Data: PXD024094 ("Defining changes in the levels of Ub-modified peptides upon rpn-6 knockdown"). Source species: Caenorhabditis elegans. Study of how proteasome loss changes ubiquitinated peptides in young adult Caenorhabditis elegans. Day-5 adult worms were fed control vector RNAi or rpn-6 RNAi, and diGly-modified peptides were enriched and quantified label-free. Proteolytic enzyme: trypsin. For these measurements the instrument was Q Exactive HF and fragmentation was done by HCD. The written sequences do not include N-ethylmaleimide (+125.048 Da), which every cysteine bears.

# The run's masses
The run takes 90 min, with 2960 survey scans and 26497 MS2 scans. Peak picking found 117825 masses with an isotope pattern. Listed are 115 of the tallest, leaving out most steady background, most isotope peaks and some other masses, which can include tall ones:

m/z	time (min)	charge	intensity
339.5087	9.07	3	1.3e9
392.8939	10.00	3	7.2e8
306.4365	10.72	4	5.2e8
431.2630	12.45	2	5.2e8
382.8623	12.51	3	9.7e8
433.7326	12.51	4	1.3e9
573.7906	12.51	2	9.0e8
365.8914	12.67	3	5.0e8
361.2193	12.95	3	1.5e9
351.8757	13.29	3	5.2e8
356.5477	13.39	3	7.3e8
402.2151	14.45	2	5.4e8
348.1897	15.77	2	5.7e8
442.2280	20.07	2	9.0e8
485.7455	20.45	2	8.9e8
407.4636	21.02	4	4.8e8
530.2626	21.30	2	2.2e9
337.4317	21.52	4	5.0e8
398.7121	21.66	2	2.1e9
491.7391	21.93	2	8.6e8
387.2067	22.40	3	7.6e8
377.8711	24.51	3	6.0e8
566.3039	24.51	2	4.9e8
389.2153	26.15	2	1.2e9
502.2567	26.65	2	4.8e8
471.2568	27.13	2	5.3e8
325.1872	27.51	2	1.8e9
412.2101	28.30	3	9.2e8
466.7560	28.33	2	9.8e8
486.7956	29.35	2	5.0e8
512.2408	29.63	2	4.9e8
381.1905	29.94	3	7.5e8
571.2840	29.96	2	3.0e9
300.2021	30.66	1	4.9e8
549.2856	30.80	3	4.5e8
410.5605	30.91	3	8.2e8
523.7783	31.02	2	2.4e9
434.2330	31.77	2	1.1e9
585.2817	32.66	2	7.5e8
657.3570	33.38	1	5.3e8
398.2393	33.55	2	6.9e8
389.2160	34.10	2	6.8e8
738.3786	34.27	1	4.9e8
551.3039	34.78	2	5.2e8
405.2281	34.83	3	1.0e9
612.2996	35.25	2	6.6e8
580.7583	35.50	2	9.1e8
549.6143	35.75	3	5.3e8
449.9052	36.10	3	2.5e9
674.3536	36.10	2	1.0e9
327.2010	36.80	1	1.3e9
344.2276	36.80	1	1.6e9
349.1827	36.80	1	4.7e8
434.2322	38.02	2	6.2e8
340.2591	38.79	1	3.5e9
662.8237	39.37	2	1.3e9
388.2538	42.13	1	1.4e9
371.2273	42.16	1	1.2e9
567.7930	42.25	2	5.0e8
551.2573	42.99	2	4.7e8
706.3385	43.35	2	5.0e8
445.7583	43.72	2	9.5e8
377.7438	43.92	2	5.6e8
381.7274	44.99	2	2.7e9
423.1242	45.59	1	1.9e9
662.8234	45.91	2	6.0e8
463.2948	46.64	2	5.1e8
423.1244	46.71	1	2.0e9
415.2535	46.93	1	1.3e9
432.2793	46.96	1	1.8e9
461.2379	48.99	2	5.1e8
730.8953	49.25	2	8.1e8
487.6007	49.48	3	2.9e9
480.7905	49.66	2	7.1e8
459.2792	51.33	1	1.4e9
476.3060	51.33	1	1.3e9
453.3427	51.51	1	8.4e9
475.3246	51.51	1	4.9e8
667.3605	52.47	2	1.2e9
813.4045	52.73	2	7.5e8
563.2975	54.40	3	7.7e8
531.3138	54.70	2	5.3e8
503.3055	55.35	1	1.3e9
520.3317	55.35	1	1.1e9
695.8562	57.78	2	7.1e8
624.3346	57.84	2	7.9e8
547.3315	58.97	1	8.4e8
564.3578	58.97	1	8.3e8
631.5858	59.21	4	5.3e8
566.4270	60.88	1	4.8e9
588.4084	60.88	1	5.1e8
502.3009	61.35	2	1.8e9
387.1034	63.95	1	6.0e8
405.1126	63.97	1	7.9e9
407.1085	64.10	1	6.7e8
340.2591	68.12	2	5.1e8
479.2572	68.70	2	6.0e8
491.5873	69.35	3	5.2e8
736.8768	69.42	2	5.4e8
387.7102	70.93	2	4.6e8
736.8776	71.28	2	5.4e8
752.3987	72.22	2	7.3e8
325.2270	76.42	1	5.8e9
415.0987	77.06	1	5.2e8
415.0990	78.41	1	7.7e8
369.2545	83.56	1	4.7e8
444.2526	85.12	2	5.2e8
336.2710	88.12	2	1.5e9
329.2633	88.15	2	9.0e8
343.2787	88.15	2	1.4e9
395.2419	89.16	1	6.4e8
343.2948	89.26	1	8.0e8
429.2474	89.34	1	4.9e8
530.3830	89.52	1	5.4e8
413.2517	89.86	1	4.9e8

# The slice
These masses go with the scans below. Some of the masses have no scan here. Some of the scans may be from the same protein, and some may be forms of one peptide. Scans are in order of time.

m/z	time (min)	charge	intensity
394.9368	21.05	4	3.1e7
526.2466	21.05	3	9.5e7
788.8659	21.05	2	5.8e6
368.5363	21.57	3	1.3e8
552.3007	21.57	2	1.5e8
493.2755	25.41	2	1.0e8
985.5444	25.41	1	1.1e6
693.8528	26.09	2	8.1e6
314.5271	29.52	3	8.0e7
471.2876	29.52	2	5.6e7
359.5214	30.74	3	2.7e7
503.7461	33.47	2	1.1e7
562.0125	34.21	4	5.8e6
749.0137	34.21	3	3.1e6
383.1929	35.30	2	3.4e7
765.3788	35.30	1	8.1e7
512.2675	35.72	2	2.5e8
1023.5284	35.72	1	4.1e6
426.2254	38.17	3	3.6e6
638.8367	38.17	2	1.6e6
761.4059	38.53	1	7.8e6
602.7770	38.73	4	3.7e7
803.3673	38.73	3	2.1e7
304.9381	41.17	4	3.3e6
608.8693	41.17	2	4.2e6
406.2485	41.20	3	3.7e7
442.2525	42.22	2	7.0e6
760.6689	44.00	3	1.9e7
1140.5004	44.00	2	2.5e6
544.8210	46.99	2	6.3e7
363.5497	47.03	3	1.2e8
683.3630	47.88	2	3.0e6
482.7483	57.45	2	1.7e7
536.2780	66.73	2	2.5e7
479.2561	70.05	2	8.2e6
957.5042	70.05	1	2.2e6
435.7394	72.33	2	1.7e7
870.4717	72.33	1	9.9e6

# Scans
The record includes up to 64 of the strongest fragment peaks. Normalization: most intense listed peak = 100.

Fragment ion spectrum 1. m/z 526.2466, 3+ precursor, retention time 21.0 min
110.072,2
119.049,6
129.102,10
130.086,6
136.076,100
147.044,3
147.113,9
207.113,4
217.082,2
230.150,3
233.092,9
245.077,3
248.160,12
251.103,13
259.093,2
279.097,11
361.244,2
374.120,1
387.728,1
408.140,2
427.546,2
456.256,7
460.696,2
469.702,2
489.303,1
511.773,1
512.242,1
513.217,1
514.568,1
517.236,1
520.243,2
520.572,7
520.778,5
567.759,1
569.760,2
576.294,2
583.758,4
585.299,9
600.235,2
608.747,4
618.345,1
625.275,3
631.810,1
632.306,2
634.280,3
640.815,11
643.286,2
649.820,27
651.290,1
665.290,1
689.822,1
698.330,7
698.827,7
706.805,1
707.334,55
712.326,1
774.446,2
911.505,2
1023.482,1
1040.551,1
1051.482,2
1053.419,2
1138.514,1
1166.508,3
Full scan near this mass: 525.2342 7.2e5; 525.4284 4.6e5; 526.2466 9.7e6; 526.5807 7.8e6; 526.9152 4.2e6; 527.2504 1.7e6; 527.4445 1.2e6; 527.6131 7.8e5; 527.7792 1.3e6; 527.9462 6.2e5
What each peak is: 147.113 (y1), 248.160 (y2), 361.244 (y3), 489.303 (y4), 618.345 (y5), 774.446 (y6), 387.728 (y6++), 911.505 (y7), 456.256 (y7++), 1040.551 (y8), 520.778 (y8++), 585.299 (y9++), 649.820 (y10++), 707.334 (y11++), 279.097 (b2), 408.140 (b3), 608.747 (b9++), 665.290 (b10++), 129.102 (y1-H2O), 130.086 (y1-NH3), 230.150 (y2-H2O), 511.773 (y8-H2O++), 576.294 (y9-H2O++), 640.815 (y10-H2O++), 698.330 (y11-H2O++), 698.827 (y11-NH3++), 600.235 (b9-NH3++), 706.805 (b11-H2O++), 251.103 (a2), 520.243 (p-H2O+++), 520.572 (p-NH3+++), 217.082 (internal DE-CO), 245.077 (internal DE), 259.093 (internal EE), 374.120 (internal DEE), 110.072 (Imm-H), 136.076 (Imm-Y)
Shortlist:
- YDEEEHREQITK | 0.99
From: Vitellogenin-6 (vit-6, P18948)

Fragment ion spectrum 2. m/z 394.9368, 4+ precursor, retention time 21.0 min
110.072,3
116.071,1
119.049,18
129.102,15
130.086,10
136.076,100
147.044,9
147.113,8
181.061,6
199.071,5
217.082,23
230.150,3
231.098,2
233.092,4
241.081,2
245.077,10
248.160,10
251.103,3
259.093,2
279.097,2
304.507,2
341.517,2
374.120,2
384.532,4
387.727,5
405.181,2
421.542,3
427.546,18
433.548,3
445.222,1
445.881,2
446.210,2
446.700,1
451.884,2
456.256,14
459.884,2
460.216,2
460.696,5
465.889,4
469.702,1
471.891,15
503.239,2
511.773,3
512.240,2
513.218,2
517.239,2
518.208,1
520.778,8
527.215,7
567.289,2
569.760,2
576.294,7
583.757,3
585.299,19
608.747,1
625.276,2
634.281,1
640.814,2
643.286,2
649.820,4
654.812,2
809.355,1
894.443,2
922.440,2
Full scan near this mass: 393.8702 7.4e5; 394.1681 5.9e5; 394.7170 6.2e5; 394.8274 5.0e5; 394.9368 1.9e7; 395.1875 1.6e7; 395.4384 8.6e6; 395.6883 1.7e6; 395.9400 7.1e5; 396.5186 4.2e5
Same neutral mass as scan 1, at another charge and at about the same time. Recurring here: scan 1's b9++, y1, y2, y6++, y7++, y8++, y9++ and y10++.
What each peak is: 147.113 (y1), 248.160 (y2), 387.727 (y6++), 456.256 (y7++), 304.507 (y7+++), 520.778 (y8++), 585.299 (y9++), 649.820 (y10++), 433.548 (y10+++), 471.891 (y11+++), 279.097 (b2), 608.747 (b9++), 129.102 (y1-H2O), 130.086 (y1-NH3), 230.150 (y2-H2O), 116.071 (y2-NH3++), 511.773 (y8-H2O++), 576.294 (y9-H2O++), 640.814 (y10-H2O++), 251.103 (a2), 217.082 (internal DE-CO), 231.098 (internal EE-CO), 241.081 (internal EE-H2O), 245.077 (internal DE), 259.093 (internal EE), 374.120 (internal DEE), 110.072 (Imm-H), 136.076 (Imm-Y)
Shortlist:
- YDEEEHREQITK | 0.99
From: Vitellogenin-6 (vit-6, P18948)

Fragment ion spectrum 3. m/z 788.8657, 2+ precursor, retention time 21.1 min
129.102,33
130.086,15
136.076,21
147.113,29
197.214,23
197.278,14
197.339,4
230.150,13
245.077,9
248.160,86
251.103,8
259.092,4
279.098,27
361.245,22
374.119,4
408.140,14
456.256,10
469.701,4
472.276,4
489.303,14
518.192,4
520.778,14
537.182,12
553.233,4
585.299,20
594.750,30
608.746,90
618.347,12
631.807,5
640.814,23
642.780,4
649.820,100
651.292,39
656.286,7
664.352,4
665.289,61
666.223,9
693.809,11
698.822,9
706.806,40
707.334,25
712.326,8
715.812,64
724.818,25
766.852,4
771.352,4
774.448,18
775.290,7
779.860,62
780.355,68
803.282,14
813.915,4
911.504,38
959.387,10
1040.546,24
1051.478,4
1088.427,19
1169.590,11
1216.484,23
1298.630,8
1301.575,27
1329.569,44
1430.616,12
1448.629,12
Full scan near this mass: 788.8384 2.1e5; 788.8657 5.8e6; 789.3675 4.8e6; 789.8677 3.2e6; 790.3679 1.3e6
The same neutral mass as scan 1, in a different charge state and at about the same time. The peaks in common include that scan's y6, y7, y7++, y8, y8++, y9++, y10++ and y11++.
What each peak is: 147.113 (y1), 248.160 (y2), 361.245 (y3), 489.303 (y4), 618.347 (y5), 774.448 (y6), 911.504 (y7), 456.256 (y7++), 1040.546 (y8), 520.778 (y8++), 1169.590 (y9), 585.299 (y9++), 1298.630 (y10), 649.820 (y10++), 707.334 (y11++), 279.098 (b2), 408.140 (b3), 537.182 (b4), 666.223 (b5), 803.282 (b6), 959.387 (b7), 1088.427 (b8), 1216.484 (b9), 608.746 (b9++), 1329.569 (b10), 665.289 (b10++), 1430.616 (b11), 715.812 (b11++), 129.102 (y1-H2O), 130.086 (y1-NH3), 230.150 (y2-H2O), 472.276 (y4-NH3), 640.814 (y10-H2O++), 698.822 (y11-NH3++), 656.286 (b10-H2O++), 706.806 (b11-H2O++), 251.103 (a2), 775.290 (a6), 1301.575 (a10), 779.860 (p-H2O++), 780.355 (p-NH3++), 245.077 (internal DE), 259.092 (internal EE), 374.119 (internal DEE), 136.076 (Imm-Y)
Shortlist:
- YDEEEHREQITK | 0.99
From: Vitellogenin-6 (vit-6, P18948)

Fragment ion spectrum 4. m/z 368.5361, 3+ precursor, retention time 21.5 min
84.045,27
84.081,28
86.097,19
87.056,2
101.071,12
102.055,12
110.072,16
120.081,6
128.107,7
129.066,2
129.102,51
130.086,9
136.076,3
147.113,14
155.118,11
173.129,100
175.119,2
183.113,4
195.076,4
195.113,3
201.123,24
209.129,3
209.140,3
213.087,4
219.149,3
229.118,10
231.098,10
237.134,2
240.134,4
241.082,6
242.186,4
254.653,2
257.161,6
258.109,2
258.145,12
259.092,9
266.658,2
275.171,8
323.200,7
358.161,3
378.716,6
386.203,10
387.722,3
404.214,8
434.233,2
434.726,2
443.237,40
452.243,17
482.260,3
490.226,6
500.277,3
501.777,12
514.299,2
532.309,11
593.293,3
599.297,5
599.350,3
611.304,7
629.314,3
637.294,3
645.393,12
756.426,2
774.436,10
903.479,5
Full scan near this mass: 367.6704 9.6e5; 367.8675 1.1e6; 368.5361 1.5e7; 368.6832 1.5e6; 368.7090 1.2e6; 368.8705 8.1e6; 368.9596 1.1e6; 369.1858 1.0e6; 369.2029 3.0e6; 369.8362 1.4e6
What each peak is: 147.113 (y1), 275.171 (y2), 404.214 (y3), 532.309 (y4), 266.658 (y4++), 645.393 (y5), 323.200 (y5++), 774.436 (y6), 387.722 (y6++), 903.479 (y7), 452.243 (y7++), 501.777 (y8++), 201.123 (b2), 129.102 (y1-H2O), 130.086 (y1-NH3), 257.161 (y2-H2O), 258.145 (y2-NH3), 386.203 (y3-H2O), 514.299 (y4-H2O), 756.426 (y6-H2O), 378.716 (y6-H2O++), 443.237 (y7-H2O++), 183.113 (b2-H2O), 173.129 (a2), 229.118 (internal VE), 231.098 (internal EE-CO), 241.082 (internal EE-H2O), 242.186 (internal LK), 258.109 (internal EQ), 259.092 (internal EE), 358.161 (internal VEE), 84.045 (Imm-E-H2O), 84.081 (Imm-K-NH3), 86.097 (Imm-L/I), 101.071 (Imm-Q), 102.055 (Imm-E)
Shortlist:
- TVEELKEQK | 0.99
From: Vitellogenin-6 (vit-6, P18948)

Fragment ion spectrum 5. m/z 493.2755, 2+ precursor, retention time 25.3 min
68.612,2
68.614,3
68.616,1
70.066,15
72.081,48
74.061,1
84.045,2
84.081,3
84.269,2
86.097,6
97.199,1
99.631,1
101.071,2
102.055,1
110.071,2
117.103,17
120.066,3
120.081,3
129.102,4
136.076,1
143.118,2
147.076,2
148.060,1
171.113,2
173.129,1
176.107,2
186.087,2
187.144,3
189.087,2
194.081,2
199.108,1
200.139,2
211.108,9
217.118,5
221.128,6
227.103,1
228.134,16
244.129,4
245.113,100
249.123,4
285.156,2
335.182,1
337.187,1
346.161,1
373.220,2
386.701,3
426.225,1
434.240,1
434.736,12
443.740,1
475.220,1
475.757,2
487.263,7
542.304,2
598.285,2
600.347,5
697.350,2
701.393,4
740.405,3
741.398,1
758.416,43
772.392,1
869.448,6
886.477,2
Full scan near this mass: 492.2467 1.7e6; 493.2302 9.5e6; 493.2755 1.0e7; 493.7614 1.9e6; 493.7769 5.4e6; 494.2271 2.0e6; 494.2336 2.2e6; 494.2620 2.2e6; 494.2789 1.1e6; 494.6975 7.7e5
What each peak is: 120.066 (y1), 217.118 (y2), 373.220 (y3), 487.263 (y4), 600.347 (y5), 701.393 (y6), 758.416 (y7), 886.477 (y8), 443.740 (y8++), 228.134 (b2), 285.156 (b3), 102.055 (y1-H2O), 199.108 (y2-H2O), 740.405 (y7-H2O), 869.448 (y8-NH3), 434.736 (y8-H2O++), 211.108 (b2-NH3), 200.139 (a2), 186.087 (internal QG), 70.066 (Imm-P), 72.081 (Imm-V), 74.061 (Imm-T), 84.045 (Imm-Q-NH3), 86.097 (Imm-L/I), 101.071 (Imm-Q)
Shortlist:
- VQGTLNRPT | 0.99
From: Vitellogenin-6 (vit-6, P18948)

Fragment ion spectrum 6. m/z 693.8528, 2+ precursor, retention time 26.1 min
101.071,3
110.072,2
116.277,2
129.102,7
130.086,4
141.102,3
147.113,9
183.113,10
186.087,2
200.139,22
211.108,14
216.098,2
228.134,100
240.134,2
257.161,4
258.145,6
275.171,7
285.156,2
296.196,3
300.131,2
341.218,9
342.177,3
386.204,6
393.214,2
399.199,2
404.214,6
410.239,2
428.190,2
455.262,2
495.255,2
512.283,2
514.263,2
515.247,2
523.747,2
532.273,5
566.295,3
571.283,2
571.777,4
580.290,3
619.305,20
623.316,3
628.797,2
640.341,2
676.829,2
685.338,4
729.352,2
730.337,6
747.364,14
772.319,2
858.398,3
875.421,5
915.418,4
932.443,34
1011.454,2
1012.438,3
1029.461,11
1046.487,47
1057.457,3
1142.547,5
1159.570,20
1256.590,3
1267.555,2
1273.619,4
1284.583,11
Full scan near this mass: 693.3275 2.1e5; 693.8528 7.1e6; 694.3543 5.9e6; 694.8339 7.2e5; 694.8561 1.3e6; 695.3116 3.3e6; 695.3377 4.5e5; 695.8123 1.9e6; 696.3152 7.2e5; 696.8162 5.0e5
What each peak is: 147.113 (y1), 275.171 (y2), 404.214 (y3), 532.273 (y4), 619.305 (y5), 747.364 (y6), 875.421 (y7), 932.443 (y8), 1046.487 (y9), 523.747 (y9++), 1159.570 (y10), 580.290 (y10++), 1273.619 (y11), 228.134 (b2), 341.218 (b3), 455.262 (b4), 512.283 (b5), 640.341 (b6), 129.102 (y1-H2O), 130.086 (y1-NH3), 257.161 (y2-H2O), 258.145 (y2-NH3), 386.204 (y3-H2O), 514.263 (y4-H2O), 515.247 (y4-NH3), 729.352 (y6-H2O), 730.337 (y6-NH3), 858.398 (y7-NH3), 915.418 (y8-NH3), 1029.461 (y9-NH3), 1142.547 (y10-NH3), 571.283 (y10-H2O++), 571.777 (y10-NH3++), 1256.590 (y11-NH3), 628.797 (y11-NH3++), 211.108 (b2-NH3), 495.255 (b5-NH3), 623.316 (b6-NH3), 200.139 (a2), 685.338 (p-NH3++), 186.087 (internal GQ), 216.098 (internal QS), 285.156 (internal ING), 300.131 (internal NGQ), 342.177 (internal NIN), 399.199 (internal NING), 428.190 (internal NGQQ), 101.071 (Imm-Q)
Shortlist:
- ININGQQSQEQK | 0.99
From: Vitellogenin-6 (vit-6, P18948)

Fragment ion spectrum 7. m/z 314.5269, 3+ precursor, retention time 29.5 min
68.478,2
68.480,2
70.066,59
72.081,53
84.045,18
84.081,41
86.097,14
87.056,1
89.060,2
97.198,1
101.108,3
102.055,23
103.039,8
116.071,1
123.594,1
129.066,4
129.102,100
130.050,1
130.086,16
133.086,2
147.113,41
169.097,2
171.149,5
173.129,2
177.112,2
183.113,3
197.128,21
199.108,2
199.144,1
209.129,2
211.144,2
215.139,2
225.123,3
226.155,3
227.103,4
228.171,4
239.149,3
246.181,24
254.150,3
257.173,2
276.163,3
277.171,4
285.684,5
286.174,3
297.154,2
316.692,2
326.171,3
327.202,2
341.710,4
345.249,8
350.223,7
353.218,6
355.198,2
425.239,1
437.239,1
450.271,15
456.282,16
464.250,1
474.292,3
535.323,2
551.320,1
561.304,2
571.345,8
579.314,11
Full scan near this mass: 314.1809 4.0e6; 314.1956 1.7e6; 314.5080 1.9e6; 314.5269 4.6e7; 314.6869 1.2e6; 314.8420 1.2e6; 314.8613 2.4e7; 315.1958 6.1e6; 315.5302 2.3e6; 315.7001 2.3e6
What each peak is: 147.113 (y1), 246.181 (y2), 123.594 (y2++), 345.249 (y3), 173.129 (y3++), 474.292 (y4), 571.345 (y5), 286.174 (y5++), 350.223 (y6++), 129.102 (y1-H2O), 130.086 (y1-NH3), 228.171 (y2-H2O), 456.282 (y4-H2O), 277.171 (y5-H2O++), 341.710 (y6-NH3++), 225.123 (b2-H2O), 353.218 (b3-H2O), 177.112 (b3-H2O++), 450.271 (b4-H2O), 579.314 (b5-H2O), 102.055 (a1), 215.139 (a2), 171.149 (internal VV-CO), 199.108 (internal PE-CO), 199.144 (internal VV), 226.155 (internal KP), 227.103 (internal PE), 326.171 (internal PEV), 355.198 (internal KPE), 425.239 (internal PEVV), 70.066 (Imm-P), 72.081 (Imm-V), 84.045 (Imm-E-H2O), 84.081 (Imm-K-NH3), 86.097 (Imm-L/I), 101.108 (Imm-K)
Shortlist:
- EIKPEVVK | 0.99
From: Vitellogenin-6 (vit-6, P18948)

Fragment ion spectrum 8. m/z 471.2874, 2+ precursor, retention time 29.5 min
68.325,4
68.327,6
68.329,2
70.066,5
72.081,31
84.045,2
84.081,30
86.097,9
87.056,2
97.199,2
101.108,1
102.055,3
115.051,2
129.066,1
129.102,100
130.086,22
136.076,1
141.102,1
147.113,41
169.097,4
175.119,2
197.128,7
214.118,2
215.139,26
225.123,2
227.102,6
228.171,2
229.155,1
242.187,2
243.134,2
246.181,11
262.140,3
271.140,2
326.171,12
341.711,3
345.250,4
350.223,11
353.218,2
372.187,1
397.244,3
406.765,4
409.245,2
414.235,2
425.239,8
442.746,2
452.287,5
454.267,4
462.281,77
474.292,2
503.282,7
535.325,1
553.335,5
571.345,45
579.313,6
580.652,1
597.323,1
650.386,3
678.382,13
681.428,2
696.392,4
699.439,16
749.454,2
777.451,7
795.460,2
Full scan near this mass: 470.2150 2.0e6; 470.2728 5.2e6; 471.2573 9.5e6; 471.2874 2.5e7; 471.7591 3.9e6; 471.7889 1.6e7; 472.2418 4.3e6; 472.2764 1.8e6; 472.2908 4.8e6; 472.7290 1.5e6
Same neutral mass as scan 7, at another charge and at about the same time. Recurring here: scan 7's y1, y2, y3, y4, y5 and y6++.
What each peak is: 147.113 (y1), 246.181 (y2), 345.250 (y3), 474.292 (y4), 571.345 (y5), 699.439 (y6), 350.223 (y6++), 406.765 (y7++), 243.134 (b2), 597.323 (b5), 696.392 (b6), 795.460 (b7), 129.102 (y1-H2O), 130.086 (y1-NH3), 228.171 (y2-H2O), 229.155 (y2-NH3), 553.335 (y5-H2O), 681.428 (y6-H2O), 341.711 (y6-NH3++), 225.123 (b2-H2O), 353.218 (b3-H2O), 579.313 (b5-H2O), 678.382 (b6-H2O), 777.451 (b7-H2O), 102.055 (a1), 215.139 (a2), 462.281 (p-H2O++), 227.102 (internal PE), 242.187 (internal IK), 326.171 (internal PEV), 425.239 (internal PEVV), 454.267 (internal KPEV), 70.066 (Imm-P), 72.081 (Imm-V), 84.045 (Imm-E-H2O), 84.081 (Imm-K-NH3), 86.097 (Imm-L/I), 101.108 (Imm-K)
Shortlist:
- EIKPEVVK | 0.99
From: Vitellogenin-6 (vit-6, P18948)

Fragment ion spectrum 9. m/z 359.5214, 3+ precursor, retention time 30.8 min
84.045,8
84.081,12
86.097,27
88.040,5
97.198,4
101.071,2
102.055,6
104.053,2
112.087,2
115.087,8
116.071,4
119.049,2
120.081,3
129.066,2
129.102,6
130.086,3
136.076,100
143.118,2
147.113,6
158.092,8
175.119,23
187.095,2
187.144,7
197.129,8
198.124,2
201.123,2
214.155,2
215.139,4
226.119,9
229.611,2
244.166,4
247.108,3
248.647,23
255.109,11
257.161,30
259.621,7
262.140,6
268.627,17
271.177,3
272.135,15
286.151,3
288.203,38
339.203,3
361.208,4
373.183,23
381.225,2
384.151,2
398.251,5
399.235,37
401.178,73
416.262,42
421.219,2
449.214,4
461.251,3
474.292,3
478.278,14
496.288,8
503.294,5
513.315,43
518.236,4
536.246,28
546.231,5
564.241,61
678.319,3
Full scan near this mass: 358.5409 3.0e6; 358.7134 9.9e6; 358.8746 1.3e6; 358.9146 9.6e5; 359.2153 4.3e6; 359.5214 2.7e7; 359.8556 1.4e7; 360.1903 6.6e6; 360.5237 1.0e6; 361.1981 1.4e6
What each peak is: 175.119 (y1), 288.203 (y2), 416.262 (y3), 513.315 (y4), 257.161 (y4++), 272.135 (b2), 401.178 (b3), 564.241 (b4), 158.092 (y1-NH3), 271.177 (y2-NH3), 398.251 (y3-H2O), 399.235 (y3-NH3), 496.288 (y4-NH3), 248.647 (y4-NH3++), 255.109 (b2-NH3), 384.151 (b3-NH3), 546.231 (b4-H2O), 88.040 (a1), 373.183 (a3), 536.246 (a4), 198.124 (internal PQ-CO), 226.119 (internal PQ), 286.151 (internal RE), 339.203 (internal PQI), 449.214 (internal REY), 84.045 (Imm-E-H2O), 86.097 (Imm-L/I), 101.071 (Imm-Q), 102.055 (Imm-E), 112.087 (Imm-R-NH3), 136.076 (Imm-Y)
Shortlist:
- DREYPQIR | 0.99
From: Vitellogenin-6 (vit-6, P18948)

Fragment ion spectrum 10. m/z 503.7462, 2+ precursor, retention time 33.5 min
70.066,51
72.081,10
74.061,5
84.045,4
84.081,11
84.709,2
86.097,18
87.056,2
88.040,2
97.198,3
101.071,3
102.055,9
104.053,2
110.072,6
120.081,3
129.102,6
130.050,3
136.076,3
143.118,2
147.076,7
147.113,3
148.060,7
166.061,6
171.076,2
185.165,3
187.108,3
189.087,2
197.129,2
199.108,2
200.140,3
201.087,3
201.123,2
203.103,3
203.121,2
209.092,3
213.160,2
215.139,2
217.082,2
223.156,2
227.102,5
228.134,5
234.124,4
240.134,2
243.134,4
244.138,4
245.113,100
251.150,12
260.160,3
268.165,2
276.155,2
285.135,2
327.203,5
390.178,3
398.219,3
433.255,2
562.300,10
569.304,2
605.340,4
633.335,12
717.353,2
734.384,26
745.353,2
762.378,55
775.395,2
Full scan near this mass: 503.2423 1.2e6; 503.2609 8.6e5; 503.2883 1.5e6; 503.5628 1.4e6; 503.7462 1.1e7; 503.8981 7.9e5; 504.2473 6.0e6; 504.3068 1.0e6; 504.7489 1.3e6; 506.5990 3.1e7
What each peak is: 148.060 (y1), 245.113 (y2), 433.255 (b3), 562.300 (b4), 633.335 (b5), 762.378 (b6), 130.050 (y1-H2O), 227.102 (y2-H2O), 745.353 (b6-NH3), 605.340 (a5), 734.384 (a6), 201.087 (internal EA), 215.139 (internal LE-CO), 243.134 (internal LE), 70.066 (Imm-P), 84.045 (Imm-E-H2O), 86.097 (Imm-L/I), 102.055 (Imm-E), 136.076 (Imm-Y)
Shortlist:
- RYLEAEPE | 0.95
From: Vitellogenin-6 (vit-6, P18948)

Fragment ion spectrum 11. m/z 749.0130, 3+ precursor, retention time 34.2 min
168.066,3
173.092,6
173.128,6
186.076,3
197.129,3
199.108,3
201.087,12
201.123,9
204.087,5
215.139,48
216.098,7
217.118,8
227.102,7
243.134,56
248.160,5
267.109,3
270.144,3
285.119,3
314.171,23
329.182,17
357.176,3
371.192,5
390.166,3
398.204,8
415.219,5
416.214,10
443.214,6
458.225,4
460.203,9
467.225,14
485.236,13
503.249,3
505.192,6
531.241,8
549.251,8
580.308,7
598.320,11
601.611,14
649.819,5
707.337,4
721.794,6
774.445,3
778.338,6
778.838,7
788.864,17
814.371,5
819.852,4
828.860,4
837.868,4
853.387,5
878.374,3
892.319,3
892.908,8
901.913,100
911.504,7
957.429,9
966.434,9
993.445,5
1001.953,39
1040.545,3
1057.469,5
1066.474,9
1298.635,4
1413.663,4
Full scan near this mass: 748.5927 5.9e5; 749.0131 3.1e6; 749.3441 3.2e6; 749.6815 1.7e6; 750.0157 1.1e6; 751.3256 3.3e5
Relative to scan 1, this peptide measures about 668.30 Da heavier. Shared peaks include that scan's y2, y6, y7, y8, y10++ and y11++.
What each peak is: 248.160 (y2), 774.445 (y6), 911.504 (y7), 1040.545 (y8), 1298.635 (y10), 649.819 (y10++), 1413.663 (y11), 707.337 (y11++), 788.864 (y12++), 853.387 (y13++), 901.913 (y14++), 966.434 (y15++), 1001.953 (y16++), 1066.474 (y17++), 243.134 (b2), 314.171 (b3), 443.214 (b4), 892.908 (y14-H2O++), 957.429 (y15-H2O++), 993.445 (y16-NH3++), 1057.469 (y17-H2O++), 215.139 (a2), 415.219 (a4), 173.092 (internal EA-CO), 199.108 (internal EP-CO), 201.087 (internal EA), 227.102 (internal EP), 267.109 (internal EH), 371.192 (internal EQI), 390.166 (internal PEY), 505.192 (internal PEYD)
Shortlist:
- LEAEPEYDEEEHREQITK | 0.99
From: Vitellogenin-6 (vit-6, P18948)

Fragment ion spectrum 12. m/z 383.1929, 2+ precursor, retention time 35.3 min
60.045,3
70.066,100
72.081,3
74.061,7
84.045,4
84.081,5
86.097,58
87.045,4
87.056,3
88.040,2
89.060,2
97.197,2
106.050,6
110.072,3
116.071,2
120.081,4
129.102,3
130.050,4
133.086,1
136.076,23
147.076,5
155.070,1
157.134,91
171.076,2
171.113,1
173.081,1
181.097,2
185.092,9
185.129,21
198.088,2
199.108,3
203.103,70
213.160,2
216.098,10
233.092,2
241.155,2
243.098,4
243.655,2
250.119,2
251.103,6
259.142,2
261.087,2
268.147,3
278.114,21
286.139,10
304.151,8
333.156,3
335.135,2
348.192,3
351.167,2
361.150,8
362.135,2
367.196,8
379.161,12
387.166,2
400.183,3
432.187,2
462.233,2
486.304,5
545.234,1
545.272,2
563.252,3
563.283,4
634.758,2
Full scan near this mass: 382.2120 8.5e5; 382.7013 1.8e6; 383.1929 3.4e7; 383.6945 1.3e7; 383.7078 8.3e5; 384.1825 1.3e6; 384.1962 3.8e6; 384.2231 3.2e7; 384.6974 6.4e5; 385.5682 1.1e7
What each peak is: 106.050 (y1), 203.103 (y2), 304.151 (y3), 185.129 (b2), 348.192 (b3), 462.233 (b4), 563.283 (b5), 88.040 (y1-H2O), 185.092 (y2-H2O), 286.139 (y3-H2O), 400.183 (y4-H2O), 563.252 (y5-H2O), 545.272 (b5-H2O), 157.134 (a2), 171.113 (internal TP-CO), 181.097 (internal TP-H2O), 198.088 (internal NT-H2O), 199.108 (internal TP), 216.098 (internal NT), 250.119 (internal YN-CO), 278.114 (internal YN), 361.150 (internal YNT-H2O), 379.161 (internal YNT), 60.045 (Imm-S), 70.066 (Imm-P), 74.061 (Imm-T), 86.097 (Imm-L/I), 87.056 (Imm-N), 136.076 (Imm-Y)
Shortlist:
- AIYNTPS | 0.95
From: Vitellogenin-6 (vit-6, P18948)

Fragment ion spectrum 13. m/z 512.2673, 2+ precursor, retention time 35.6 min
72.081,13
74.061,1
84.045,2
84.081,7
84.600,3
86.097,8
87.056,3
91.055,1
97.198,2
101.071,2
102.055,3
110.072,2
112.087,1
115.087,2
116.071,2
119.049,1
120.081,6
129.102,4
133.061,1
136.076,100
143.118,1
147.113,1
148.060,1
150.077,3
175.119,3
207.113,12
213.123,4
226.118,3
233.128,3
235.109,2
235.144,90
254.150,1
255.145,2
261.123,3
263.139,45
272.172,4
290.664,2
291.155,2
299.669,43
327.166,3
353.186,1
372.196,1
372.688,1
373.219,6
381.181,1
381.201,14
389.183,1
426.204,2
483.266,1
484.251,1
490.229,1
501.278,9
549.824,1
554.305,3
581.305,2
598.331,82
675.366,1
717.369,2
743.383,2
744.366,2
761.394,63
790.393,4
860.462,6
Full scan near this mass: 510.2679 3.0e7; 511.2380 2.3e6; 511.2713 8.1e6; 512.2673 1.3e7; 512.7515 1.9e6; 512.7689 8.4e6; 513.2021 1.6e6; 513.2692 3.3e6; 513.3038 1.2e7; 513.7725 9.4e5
What each peak is: 175.119 (y1), 272.172 (y2), 373.219 (y3), 501.278 (y4), 598.331 (y5), 299.669 (y5++), 761.394 (y6), 381.201 (y6++), 860.462 (y7), 263.139 (b2), 426.204 (b3), 255.145 (y2-NH3), 483.266 (y4-H2O), 484.251 (y4-NH3), 581.305 (y5-NH3), 290.664 (y5-H2O++), 291.155 (y5-NH3++), 743.383 (y6-H2O), 744.366 (y6-NH3), 372.196 (y6-H2O++), 372.688 (y6-NH3++), 235.144 (a2), 226.118 (internal PQ), 233.128 (internal YP-CO), 261.123 (internal YP), 327.166 (internal PQT), 389.183 (internal YPQ), 490.229 (internal YPQT), 72.081 (Imm-V), 74.061 (Imm-T), 84.045 (Imm-Q-NH3), 101.071 (Imm-Q), 112.087 (Imm-R-NH3), 136.076 (Imm-Y)
Shortlist:
- YVYPQTPR | 0.99
From: Vitellogenin-6 (vit-6, P18948)

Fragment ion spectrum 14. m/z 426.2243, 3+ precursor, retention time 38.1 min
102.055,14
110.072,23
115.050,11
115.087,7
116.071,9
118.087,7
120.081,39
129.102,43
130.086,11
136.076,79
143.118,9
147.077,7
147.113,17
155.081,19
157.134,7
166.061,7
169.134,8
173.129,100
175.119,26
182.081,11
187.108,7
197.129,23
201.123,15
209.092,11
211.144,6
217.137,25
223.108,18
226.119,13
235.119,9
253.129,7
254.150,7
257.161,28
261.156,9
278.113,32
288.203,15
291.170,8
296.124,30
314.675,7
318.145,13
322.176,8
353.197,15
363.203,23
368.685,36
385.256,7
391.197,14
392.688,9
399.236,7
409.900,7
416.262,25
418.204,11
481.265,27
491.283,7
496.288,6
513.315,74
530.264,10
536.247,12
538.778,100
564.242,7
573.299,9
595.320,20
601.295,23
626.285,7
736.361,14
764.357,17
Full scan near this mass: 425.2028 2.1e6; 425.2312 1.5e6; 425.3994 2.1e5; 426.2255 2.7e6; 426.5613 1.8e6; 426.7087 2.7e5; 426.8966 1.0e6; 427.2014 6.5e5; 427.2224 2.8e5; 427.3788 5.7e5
Relative to scan 9, this peptide measures about 200.11 Da heavier. The peaks in common include scan 9's y1, y2, y3, y4 and y4++. Moved by the same mass: that scan's b3 to 601.295 (b5 here), b4 to 764.357 (b6 here).
What each peak is: 175.119 (y1), 288.203 (y2), 416.262 (y3), 513.315 (y4), 257.161 (y4++), 481.265 (y7++), 538.778 (y8++), 595.320 (y9++), 201.123 (b2), 601.295 (b5), 764.357 (b6), 399.236 (y3-NH3), 496.288 (y4-NH3), 530.264 (y8-NH3++), 173.129 (a2), 573.299 (a5), 736.361 (a6), 226.119 (internal PQ), 564.242 (internal DREY), 102.055 (Imm-E), 136.076 (Imm-Y)
Shortlist:
- SLDREYPQIR | 0.90
From: Vitellogenin-6 (vit-6, P18948)

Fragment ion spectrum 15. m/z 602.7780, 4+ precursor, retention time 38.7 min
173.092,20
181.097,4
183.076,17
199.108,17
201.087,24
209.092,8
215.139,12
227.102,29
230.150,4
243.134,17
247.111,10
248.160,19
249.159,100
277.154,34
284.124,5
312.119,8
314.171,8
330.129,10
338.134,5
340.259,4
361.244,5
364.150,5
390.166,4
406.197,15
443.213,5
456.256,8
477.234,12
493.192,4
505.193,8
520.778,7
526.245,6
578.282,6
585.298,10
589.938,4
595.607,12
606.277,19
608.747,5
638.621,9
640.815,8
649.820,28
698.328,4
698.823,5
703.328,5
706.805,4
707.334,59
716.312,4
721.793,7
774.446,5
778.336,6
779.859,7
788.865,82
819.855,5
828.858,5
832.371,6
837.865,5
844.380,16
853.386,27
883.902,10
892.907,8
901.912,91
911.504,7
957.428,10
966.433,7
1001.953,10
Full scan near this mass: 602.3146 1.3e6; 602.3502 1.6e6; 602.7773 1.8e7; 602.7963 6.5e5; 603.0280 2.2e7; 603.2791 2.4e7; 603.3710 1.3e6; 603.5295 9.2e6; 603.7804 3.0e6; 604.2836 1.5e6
Relative to scan 11, the neutral mass is about 163.07 Da heavier. Recurring here: scan 11's y7, y10++, y11++, y12++, y13++, y14++, y15++ and y16++. Moved by the same mass: scan 11's b2 to 406.197 (b3 here), b3 to 477.234 (b4 here), b4 to 606.277 (b5 here).
What each peak is: 248.160 (y2), 361.244 (y3), 774.446 (y6), 911.504 (y7), 456.256 (y7++), 520.778 (y8++), 585.298 (y9++), 649.820 (y10++), 707.334 (y11++), 788.865 (y12++), 526.245 (y12+++), 853.386 (y13++), 901.912 (y14++), 966.433 (y15++), 1001.953 (y16++), 277.154 (b2), 406.197 (b3), 477.234 (b4), 606.277 (b5), 703.328 (b6), 832.371 (b7), 230.150 (y2-H2O), 640.815 (y10-H2O++), 698.328 (y11-H2O++), 698.823 (y11-NH3++), 779.859 (y12-H2O++), 844.380 (y13-H2O++), 892.907 (y14-H2O++), 957.428 (y15-H2O++), 249.159 (a2), 578.282 (a5), 173.092 (internal EA-CO), 183.076 (internal EA-H2O), 199.108 (internal EP-CO), 201.087 (internal EA), 209.092 (internal EP-H2O), 215.139 (internal IT), 227.102 (internal EP), 243.134 (internal LE), 312.119 (internal EAE-H2O), 314.171 (internal LEA), 330.129 (internal EAE), 390.166 (internal PEY), 443.213 (internal LEAE), 505.193 (internal PEYD)
Shortlist:
- YLEAEPEYDEEEHREQITK | 0.99
From: Vitellogenin-6 (vit-6, P18948)

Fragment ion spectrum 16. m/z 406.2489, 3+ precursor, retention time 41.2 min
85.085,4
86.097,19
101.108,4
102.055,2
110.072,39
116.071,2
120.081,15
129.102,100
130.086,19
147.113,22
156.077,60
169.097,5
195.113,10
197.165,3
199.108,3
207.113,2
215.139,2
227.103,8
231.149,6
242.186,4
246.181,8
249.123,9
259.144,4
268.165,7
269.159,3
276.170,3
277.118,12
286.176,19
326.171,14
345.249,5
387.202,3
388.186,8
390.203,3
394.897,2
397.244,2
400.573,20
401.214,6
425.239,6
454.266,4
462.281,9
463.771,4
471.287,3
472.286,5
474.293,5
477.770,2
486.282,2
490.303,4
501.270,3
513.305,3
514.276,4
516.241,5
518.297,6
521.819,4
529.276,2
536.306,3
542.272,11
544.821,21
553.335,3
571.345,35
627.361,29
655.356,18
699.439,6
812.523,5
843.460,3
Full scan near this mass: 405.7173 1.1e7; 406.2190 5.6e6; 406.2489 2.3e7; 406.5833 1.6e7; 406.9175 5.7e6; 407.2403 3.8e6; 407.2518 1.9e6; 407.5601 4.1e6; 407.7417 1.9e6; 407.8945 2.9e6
Relative to scan 8, the neutral mass is about 275.16 Da heavier. Recurring here: scan 8's y1, y2, y3, y4, y5 and y6. Shifted by that mass: that scan's b2 to 518.297 (b4 here).
What each peak is: 147.113 (y1), 246.181 (y2), 345.249 (y3), 474.293 (y4), 571.345 (y5), 286.176 (y5++), 699.439 (y6), 812.523 (y7), 471.287 (y8++), 544.821 (y9++), 276.170 (b2), 518.297 (b4), 486.282 (b8++), 129.102 (y1-H2O), 130.086 (y1-NH3), 553.335 (y5-H2O), 462.281 (y8-H2O++), 536.306 (y9-NH3++), 259.144 (b2-NH3), 387.202 (b3-H2O), 388.186 (b3-NH3), 501.270 (b4-NH3), 477.770 (b8-NH3++), 101.108 (a1), 490.303 (a4), 400.573 (p-NH3+++), 326.171 (internal PEV), 390.203 (internal FEI), 425.239 (internal PEVV), 454.266 (internal KPEV), 86.097 (Imm-L/I), 102.055 (Imm-E), 120.081 (Imm-F)
Shortlist:
- KFEIKPEVVK | 0.99
From: Vitellogenin-6 (vit-6, P18948)

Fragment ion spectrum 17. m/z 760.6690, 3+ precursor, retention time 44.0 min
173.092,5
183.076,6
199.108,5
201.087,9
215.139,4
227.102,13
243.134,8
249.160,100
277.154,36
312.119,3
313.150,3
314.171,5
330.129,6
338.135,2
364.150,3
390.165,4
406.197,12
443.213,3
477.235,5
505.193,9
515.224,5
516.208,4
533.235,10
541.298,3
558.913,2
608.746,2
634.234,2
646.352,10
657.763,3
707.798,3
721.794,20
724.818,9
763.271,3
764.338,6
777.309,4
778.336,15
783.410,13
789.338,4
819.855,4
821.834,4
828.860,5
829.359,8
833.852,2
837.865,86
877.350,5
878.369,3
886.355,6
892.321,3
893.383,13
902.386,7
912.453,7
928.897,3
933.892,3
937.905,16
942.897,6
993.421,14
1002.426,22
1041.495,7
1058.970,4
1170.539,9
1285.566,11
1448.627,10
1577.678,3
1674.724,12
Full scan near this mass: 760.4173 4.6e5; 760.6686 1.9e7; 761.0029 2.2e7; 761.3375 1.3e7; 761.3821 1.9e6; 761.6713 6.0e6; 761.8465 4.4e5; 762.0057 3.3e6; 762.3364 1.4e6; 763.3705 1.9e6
Relative to scan 15, the neutral mass is about 128.10 Da lighter. The peaks in common include that scan's b2, b3 and b4. Shifted by that mass, divided by the ion's charge: scan 15's y6 to 646.352 (y5 here), y7 to 783.410 (y6 here), y12++ to 724.818 (y11++ here), y13++ to 789.338 (y12++ here), y14++ to 837.865 (y13++ here).
What each peak is: 646.352 (y5), 783.410 (y6), 912.453 (y7), 1041.495 (y8), 1170.539 (y9), 1285.566 (y10), 1448.627 (y11), 724.818 (y11++), 1577.678 (y12), 789.338 (y12++), 1674.724 (y13), 837.865 (y13++), 902.386 (y14++), 937.905 (y15++), 1002.426 (y16++), 1058.970 (y17++), 277.154 (b2), 406.197 (b3), 477.235 (b4), 215.139 (y2-H2O), 828.860 (y13-H2O++), 829.359 (y13-NH3++), 893.383 (y14-H2O++), 928.897 (y15-H2O++), 993.421 (y16-H2O++), 249.160 (a2), 173.092 (internal EA-CO), 183.076 (internal EA-H2O), 199.108 (internal EP-CO), 201.087 (internal EA), 227.102 (internal EP), 243.134 (internal LE), 312.119 (internal EAE-H2O), 314.171 (internal LEA), 330.129 (internal EAE), 390.165 (internal PEY), 443.213 (internal LEAE), 505.193 (internal PEYD), 634.234 (internal PEYDE)
Shortlist:
- YLEAEPEYDEEEHREQIT | 0.99
From: Vitellogenin-6 (vit-6, P18948)

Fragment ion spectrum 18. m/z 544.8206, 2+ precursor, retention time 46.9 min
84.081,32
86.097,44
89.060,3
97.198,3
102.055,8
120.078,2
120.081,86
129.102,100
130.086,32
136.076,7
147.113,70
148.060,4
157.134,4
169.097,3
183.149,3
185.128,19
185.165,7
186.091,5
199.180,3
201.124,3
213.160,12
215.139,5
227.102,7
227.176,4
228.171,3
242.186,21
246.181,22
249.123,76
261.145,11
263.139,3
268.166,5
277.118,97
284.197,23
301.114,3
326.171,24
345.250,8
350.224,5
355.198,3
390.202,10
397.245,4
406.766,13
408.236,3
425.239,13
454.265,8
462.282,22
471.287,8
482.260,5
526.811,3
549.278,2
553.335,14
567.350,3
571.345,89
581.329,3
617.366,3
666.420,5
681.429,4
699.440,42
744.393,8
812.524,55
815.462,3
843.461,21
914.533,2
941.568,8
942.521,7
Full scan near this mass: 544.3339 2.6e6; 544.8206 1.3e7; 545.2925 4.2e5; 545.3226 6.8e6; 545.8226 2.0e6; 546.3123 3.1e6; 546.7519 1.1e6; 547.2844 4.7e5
Against scan 16, the neutral mass is about 128.10 Da lighter. Shared peaks include scan 16's y1, y2, y3, y5, y6, y7 and y8++. Shifted by that mass: that scan's b4 to 390.202 (b3 here).
What each peak is: 147.113 (y1), 246.181 (y2), 345.250 (y3), 571.345 (y5), 699.440 (y6), 350.224 (y6++), 812.524 (y7), 406.766 (y7++), 941.568 (y8), 471.287 (y8++), 277.118 (b2), 390.202 (b3), 744.393 (b6), 843.461 (b7), 129.102 (y1-H2O), 130.086 (y1-NH3), 228.171 (y2-H2O), 553.335 (y5-H2O), 681.429 (y6-H2O), 462.282 (y8-H2O++), 249.123 (a2), 815.462 (a7), 227.102 (internal PE), 242.186 (internal IK), 326.171 (internal PEV), 355.198 (internal KPE), 425.239 (internal PEVV), 454.265 (internal KPEV), 84.081 (Imm-K-NH3), 86.097 (Imm-L/I), 102.055 (Imm-E), 120.081 (Imm-F)
Shortlist:
- FEIKPEVVK | 0.99
From: Vitellogenin-6 (vit-6, P18948)

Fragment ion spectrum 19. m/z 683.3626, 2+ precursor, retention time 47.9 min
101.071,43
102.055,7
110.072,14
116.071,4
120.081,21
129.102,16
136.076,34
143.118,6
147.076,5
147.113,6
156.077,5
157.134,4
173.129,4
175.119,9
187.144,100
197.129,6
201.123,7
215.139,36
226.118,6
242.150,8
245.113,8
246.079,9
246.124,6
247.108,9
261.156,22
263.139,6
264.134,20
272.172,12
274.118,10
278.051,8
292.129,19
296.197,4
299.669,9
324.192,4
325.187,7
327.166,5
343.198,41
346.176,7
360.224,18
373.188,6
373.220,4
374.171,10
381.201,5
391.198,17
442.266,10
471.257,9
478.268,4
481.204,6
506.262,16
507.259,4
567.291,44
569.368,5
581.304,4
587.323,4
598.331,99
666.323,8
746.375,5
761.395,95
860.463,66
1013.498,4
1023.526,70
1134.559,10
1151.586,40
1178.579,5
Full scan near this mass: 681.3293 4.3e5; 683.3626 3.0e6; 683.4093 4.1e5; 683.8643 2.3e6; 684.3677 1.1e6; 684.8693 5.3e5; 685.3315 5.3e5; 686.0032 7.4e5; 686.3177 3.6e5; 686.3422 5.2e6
Relative to scan 13, this peptide measures about 342.19 Da heavier. Shared peaks include scan 13's y1, y2, y3, y5, y5++, y6, y6++ and y7.
What each peak is: 175.119 (y1), 272.172 (y2), 373.220 (y3), 598.331 (y5), 299.669 (y5++), 761.395 (y6), 381.201 (y6++), 860.463 (y7), 1023.526 (y8), 1151.586 (y9), 215.139 (b2), 343.198 (b3), 506.262 (b4), 581.304 (y5-NH3), 1134.559 (y9-NH3), 567.291 (y9-H2O++), 197.129 (b2-H2O), 325.187 (b3-H2O), 587.323 (b5-H2O), 187.144 (a2), 478.268 (a4), 226.118 (internal PQ), 242.150 (internal IQ), 263.139 (internal YV), 264.134 (internal QY-CO), 292.129 (internal QY), 327.166 (internal PQT), 391.198 (internal QYV), 101.071 (Imm-Q), 136.076 (Imm-Y)
Shortlist:
- TIQYVYPQTPR | 0.99
From: Vitellogenin-6 (vit-6, P18948)

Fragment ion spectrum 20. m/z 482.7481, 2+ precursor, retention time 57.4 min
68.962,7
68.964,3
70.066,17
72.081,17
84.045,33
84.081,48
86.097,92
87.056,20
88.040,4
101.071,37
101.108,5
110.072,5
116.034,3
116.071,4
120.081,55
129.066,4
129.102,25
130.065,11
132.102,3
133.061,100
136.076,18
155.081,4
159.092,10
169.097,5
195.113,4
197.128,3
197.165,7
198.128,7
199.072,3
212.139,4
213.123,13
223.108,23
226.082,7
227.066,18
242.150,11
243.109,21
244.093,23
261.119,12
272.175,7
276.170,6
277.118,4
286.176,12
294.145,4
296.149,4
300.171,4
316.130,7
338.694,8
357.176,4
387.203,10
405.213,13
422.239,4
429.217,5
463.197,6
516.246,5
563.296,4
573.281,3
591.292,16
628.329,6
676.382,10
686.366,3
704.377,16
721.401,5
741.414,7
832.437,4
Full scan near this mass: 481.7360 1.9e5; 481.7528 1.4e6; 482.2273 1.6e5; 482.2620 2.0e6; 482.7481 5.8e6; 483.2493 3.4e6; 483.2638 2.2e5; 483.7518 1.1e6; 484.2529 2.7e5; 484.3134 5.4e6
What each peak is: 133.061 (y1), 261.119 (y2), 276.170 (b2), 405.213 (b3), 591.292 (b4), 296.149 (b4++), 704.377 (b5), 832.437 (b6), 116.034 (y1-NH3), 243.109 (y2-H2O), 244.093 (y2-NH3), 357.176 (y3-NH3), 387.203 (b3-H2O), 573.281 (b4-H2O), 686.366 (b5-H2O), 101.108 (a1), 563.296 (a4), 676.382 (a5), 242.150 (internal LQ), 272.175 (internal WL-CO), 277.118 (internal FE), 300.171 (internal WL), 316.130 (internal EW), 463.197 (internal FEW), 84.045 (Imm-E-H2O), 84.081 (Imm-K-NH3), 86.097 (Imm-L/I), 87.056 (Imm-N), 101.071 (Imm-Q), 120.081 (Imm-F), 159.092 (Imm-W)
Shortlist:
- KFEWLQN | 0.98
From: Vitellogenin-6 (vit-6, P18948)

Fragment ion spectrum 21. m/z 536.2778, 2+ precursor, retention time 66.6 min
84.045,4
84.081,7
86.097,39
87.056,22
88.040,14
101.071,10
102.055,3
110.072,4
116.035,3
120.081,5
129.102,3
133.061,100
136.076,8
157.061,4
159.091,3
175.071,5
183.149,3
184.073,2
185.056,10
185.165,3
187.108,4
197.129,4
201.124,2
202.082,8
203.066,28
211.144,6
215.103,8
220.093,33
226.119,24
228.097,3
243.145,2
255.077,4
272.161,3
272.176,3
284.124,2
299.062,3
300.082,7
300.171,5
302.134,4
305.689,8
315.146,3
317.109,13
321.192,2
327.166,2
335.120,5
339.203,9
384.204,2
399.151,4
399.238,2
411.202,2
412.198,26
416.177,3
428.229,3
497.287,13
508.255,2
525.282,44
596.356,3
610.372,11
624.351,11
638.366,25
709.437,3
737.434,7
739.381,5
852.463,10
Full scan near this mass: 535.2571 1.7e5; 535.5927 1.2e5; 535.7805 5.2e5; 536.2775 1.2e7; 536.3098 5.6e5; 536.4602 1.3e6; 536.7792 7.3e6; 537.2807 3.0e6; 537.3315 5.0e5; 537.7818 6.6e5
What each peak is: 133.061 (y1), 220.093 (y2), 335.120 (y3), 211.144 (b2), 339.203 (b3), 525.282 (b4), 638.366 (b5), 737.434 (b6), 852.463 (b7), 116.035 (y1-NH3), 202.082 (y2-H2O), 203.066 (y2-NH3), 317.109 (y3-H2O), 416.177 (y4-H2O), 321.192 (b3-H2O), 508.255 (b4-NH3), 183.149 (a2), 497.287 (a4), 610.372 (a5), 709.437 (a6), 187.108 (internal VD-CO), 215.103 (internal VD), 226.119 (internal PQ), 272.176 (internal WI-CO), 284.124 (internal VDS-H2O), 300.171 (internal WI), 302.134 (internal VDS), 315.146 (internal QW), 399.238 (internal WIV), 412.198 (internal PQW), 428.229 (internal QWI), 624.351 (internal PQWIV), 739.381 (internal PQWIVD), 84.045 (Imm-Q-NH3), 86.097 (Imm-L/I), 87.056 (Imm-N), 88.040 (Imm-D), 101.071 (Imm-Q), 159.091 (Imm-W)
Shortlist:
- IPQWIVDSN | 0.99
From: Vitellogenin-6 (vit-6, P18948)

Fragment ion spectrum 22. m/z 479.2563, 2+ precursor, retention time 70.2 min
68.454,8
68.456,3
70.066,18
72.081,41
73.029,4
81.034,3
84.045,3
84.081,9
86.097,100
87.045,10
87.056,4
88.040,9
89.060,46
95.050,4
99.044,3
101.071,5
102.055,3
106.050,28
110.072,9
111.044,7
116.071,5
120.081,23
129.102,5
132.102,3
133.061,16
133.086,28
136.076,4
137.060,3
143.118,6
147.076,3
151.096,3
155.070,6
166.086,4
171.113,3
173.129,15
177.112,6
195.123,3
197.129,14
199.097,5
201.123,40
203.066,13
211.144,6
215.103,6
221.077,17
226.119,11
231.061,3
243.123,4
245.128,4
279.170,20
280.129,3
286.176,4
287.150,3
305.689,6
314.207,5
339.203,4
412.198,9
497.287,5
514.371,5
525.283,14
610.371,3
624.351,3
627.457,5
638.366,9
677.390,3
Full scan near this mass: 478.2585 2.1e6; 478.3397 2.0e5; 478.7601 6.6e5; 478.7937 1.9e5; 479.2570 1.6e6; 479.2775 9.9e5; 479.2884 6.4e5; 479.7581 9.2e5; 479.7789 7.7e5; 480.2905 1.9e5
Compared with scan 21, this peptide measures about 114.04 Da lighter. Shared peaks include scan 21's b2, b3, b4 and b5. Moved by the same mass: scan 21's y2 to 106.050 (y1 here), y3 to 221.077 (y2 here).
What each peak is: 106.050 (y1), 221.077 (y2), 211.144 (b2), 339.203 (b3), 525.283 (b4), 638.366 (b5), 88.040 (y1-H2O), 203.066 (y2-H2O), 497.287 (a4), 610.371 (a5), 412.198 (internal PQW), 624.351 (internal PQWIV), 70.066 (Imm-P), 72.081 (Imm-V), 84.045 (Imm-Q-NH3), 86.097 (Imm-L/I), 101.071 (Imm-Q)
Shortlist:
- IPQWIVDS | 0.98
From: Vitellogenin-6 (vit-6, P18948)

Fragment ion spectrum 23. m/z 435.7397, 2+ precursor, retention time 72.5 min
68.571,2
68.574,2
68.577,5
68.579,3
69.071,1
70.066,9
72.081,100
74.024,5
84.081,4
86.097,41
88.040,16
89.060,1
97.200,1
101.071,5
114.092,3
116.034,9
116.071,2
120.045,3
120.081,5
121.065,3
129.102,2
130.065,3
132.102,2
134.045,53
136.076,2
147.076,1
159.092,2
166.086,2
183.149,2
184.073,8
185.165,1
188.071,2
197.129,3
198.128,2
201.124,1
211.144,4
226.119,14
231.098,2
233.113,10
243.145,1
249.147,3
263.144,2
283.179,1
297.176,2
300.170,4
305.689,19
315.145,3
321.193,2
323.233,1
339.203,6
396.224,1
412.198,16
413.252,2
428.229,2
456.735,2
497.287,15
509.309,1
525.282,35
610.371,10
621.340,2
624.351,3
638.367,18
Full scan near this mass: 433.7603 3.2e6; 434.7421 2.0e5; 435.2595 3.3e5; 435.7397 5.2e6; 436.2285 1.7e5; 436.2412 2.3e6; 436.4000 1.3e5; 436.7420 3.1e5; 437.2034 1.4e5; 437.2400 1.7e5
Compared with scan 22, this peptide measures about 87.03 Da lighter. Shared peaks include that scan's b2, b3, b4 and b5. Moved by the same mass: scan 22's y2 to 134.045 (y1 here).
What each peak is: 134.045 (y1), 233.113 (y2), 211.144 (b2), 339.203 (b3), 525.282 (b4), 638.367 (b5), 116.034 (y1-H2O), 321.193 (b3-H2O), 621.340 (b5-NH3), 183.149 (a2), 497.287 (a4), 610.371 (a5), 226.119 (internal PQ), 300.170 (internal WI), 315.145 (internal QW), 412.198 (internal PQW), 428.229 (internal QWI), 624.351 (internal PQWIV), 70.066 (Imm-P), 72.081 (Imm-V), 86.097 (Imm-L/I), 88.040 (Imm-D), 101.071 (Imm-Q), 159.092 (Imm-W)
Shortlist:
- IPQWIVD | 0.90
From: Vitellogenin-6 (vit-6, P18948)

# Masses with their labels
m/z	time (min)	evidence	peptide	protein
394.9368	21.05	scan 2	YDEEEHREQITK	vit-6
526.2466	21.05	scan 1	YDEEEHREQITK	vit-6
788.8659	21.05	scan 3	YDEEEHREQITK	vit-6
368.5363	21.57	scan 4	TVEELKEQK	vit-6
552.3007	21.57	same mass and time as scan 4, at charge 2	TVEELKEQK	vit-6
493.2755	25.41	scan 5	VQGTLNRPT	vit-6
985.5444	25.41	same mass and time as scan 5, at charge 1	VQGTLNRPT	vit-6
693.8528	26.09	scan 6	ININGQQSQEQK	vit-6
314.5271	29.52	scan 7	EIKPEVVK	vit-6
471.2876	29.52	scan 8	EIKPEVVK	vit-6
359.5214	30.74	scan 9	DREYPQIR	vit-6
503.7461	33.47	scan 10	RYLEAEPE	vit-6
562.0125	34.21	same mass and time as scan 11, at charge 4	LEAEPEYDEEEHREQITK	vit-6
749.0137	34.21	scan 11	LEAEPEYDEEEHREQITK	vit-6
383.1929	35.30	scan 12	AIYNTPS	vit-6
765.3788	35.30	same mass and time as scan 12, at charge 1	AIYNTPS	vit-6
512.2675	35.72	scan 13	YVYPQTPR	vit-6
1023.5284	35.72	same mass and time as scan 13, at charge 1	YVYPQTPR	vit-6
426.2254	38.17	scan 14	SLDREYPQIR	vit-6
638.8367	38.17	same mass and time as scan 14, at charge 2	SLDREYPQIR	vit-6
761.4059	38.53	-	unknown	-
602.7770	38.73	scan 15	YLEAEPEYDEEEHREQITK	vit-6
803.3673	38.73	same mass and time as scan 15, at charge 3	YLEAEPEYDEEEHREQITK	vit-6
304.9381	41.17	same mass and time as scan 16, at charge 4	KFEIKPEVVK	vit-6
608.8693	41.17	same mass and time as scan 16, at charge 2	KFEIKPEVVK	vit-6
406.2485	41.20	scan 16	KFEIKPEVVK	vit-6
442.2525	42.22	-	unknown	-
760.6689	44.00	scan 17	YLEAEPEYDEEEHREQIT	vit-6
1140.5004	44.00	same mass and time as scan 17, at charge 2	YLEAEPEYDEEEHREQIT	vit-6
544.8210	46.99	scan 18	FEIKPEVVK	vit-6
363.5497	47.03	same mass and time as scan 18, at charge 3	FEIKPEVVK	vit-6
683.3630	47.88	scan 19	TIQYVYPQTPR	vit-6
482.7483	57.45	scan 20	KFEWLQN	vit-6
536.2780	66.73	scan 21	IPQWIVDSN	vit-6
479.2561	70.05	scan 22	IPQWIVDS	vit-6
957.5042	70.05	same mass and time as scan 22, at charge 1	IPQWIVDS	vit-6
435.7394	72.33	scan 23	IPQWIVD	vit-6
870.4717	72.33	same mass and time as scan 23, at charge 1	IPQWIVD	vit-6

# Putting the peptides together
- Scans 1, 2, 3, 4, 5, 6, 7, 8, 9, 10, 11, 12, 13, 14, 15, 16, 17, 18, 19, 20, 21, 22 and 23: 20 peptides of Vitellogenin-6 (vit-6, P18948). These scans cover residues 959-965, 1010-1028, 1032-1040, 1081-1107, 1116-1125, 1151-1170 and 1189-1200 of its 1651 residues.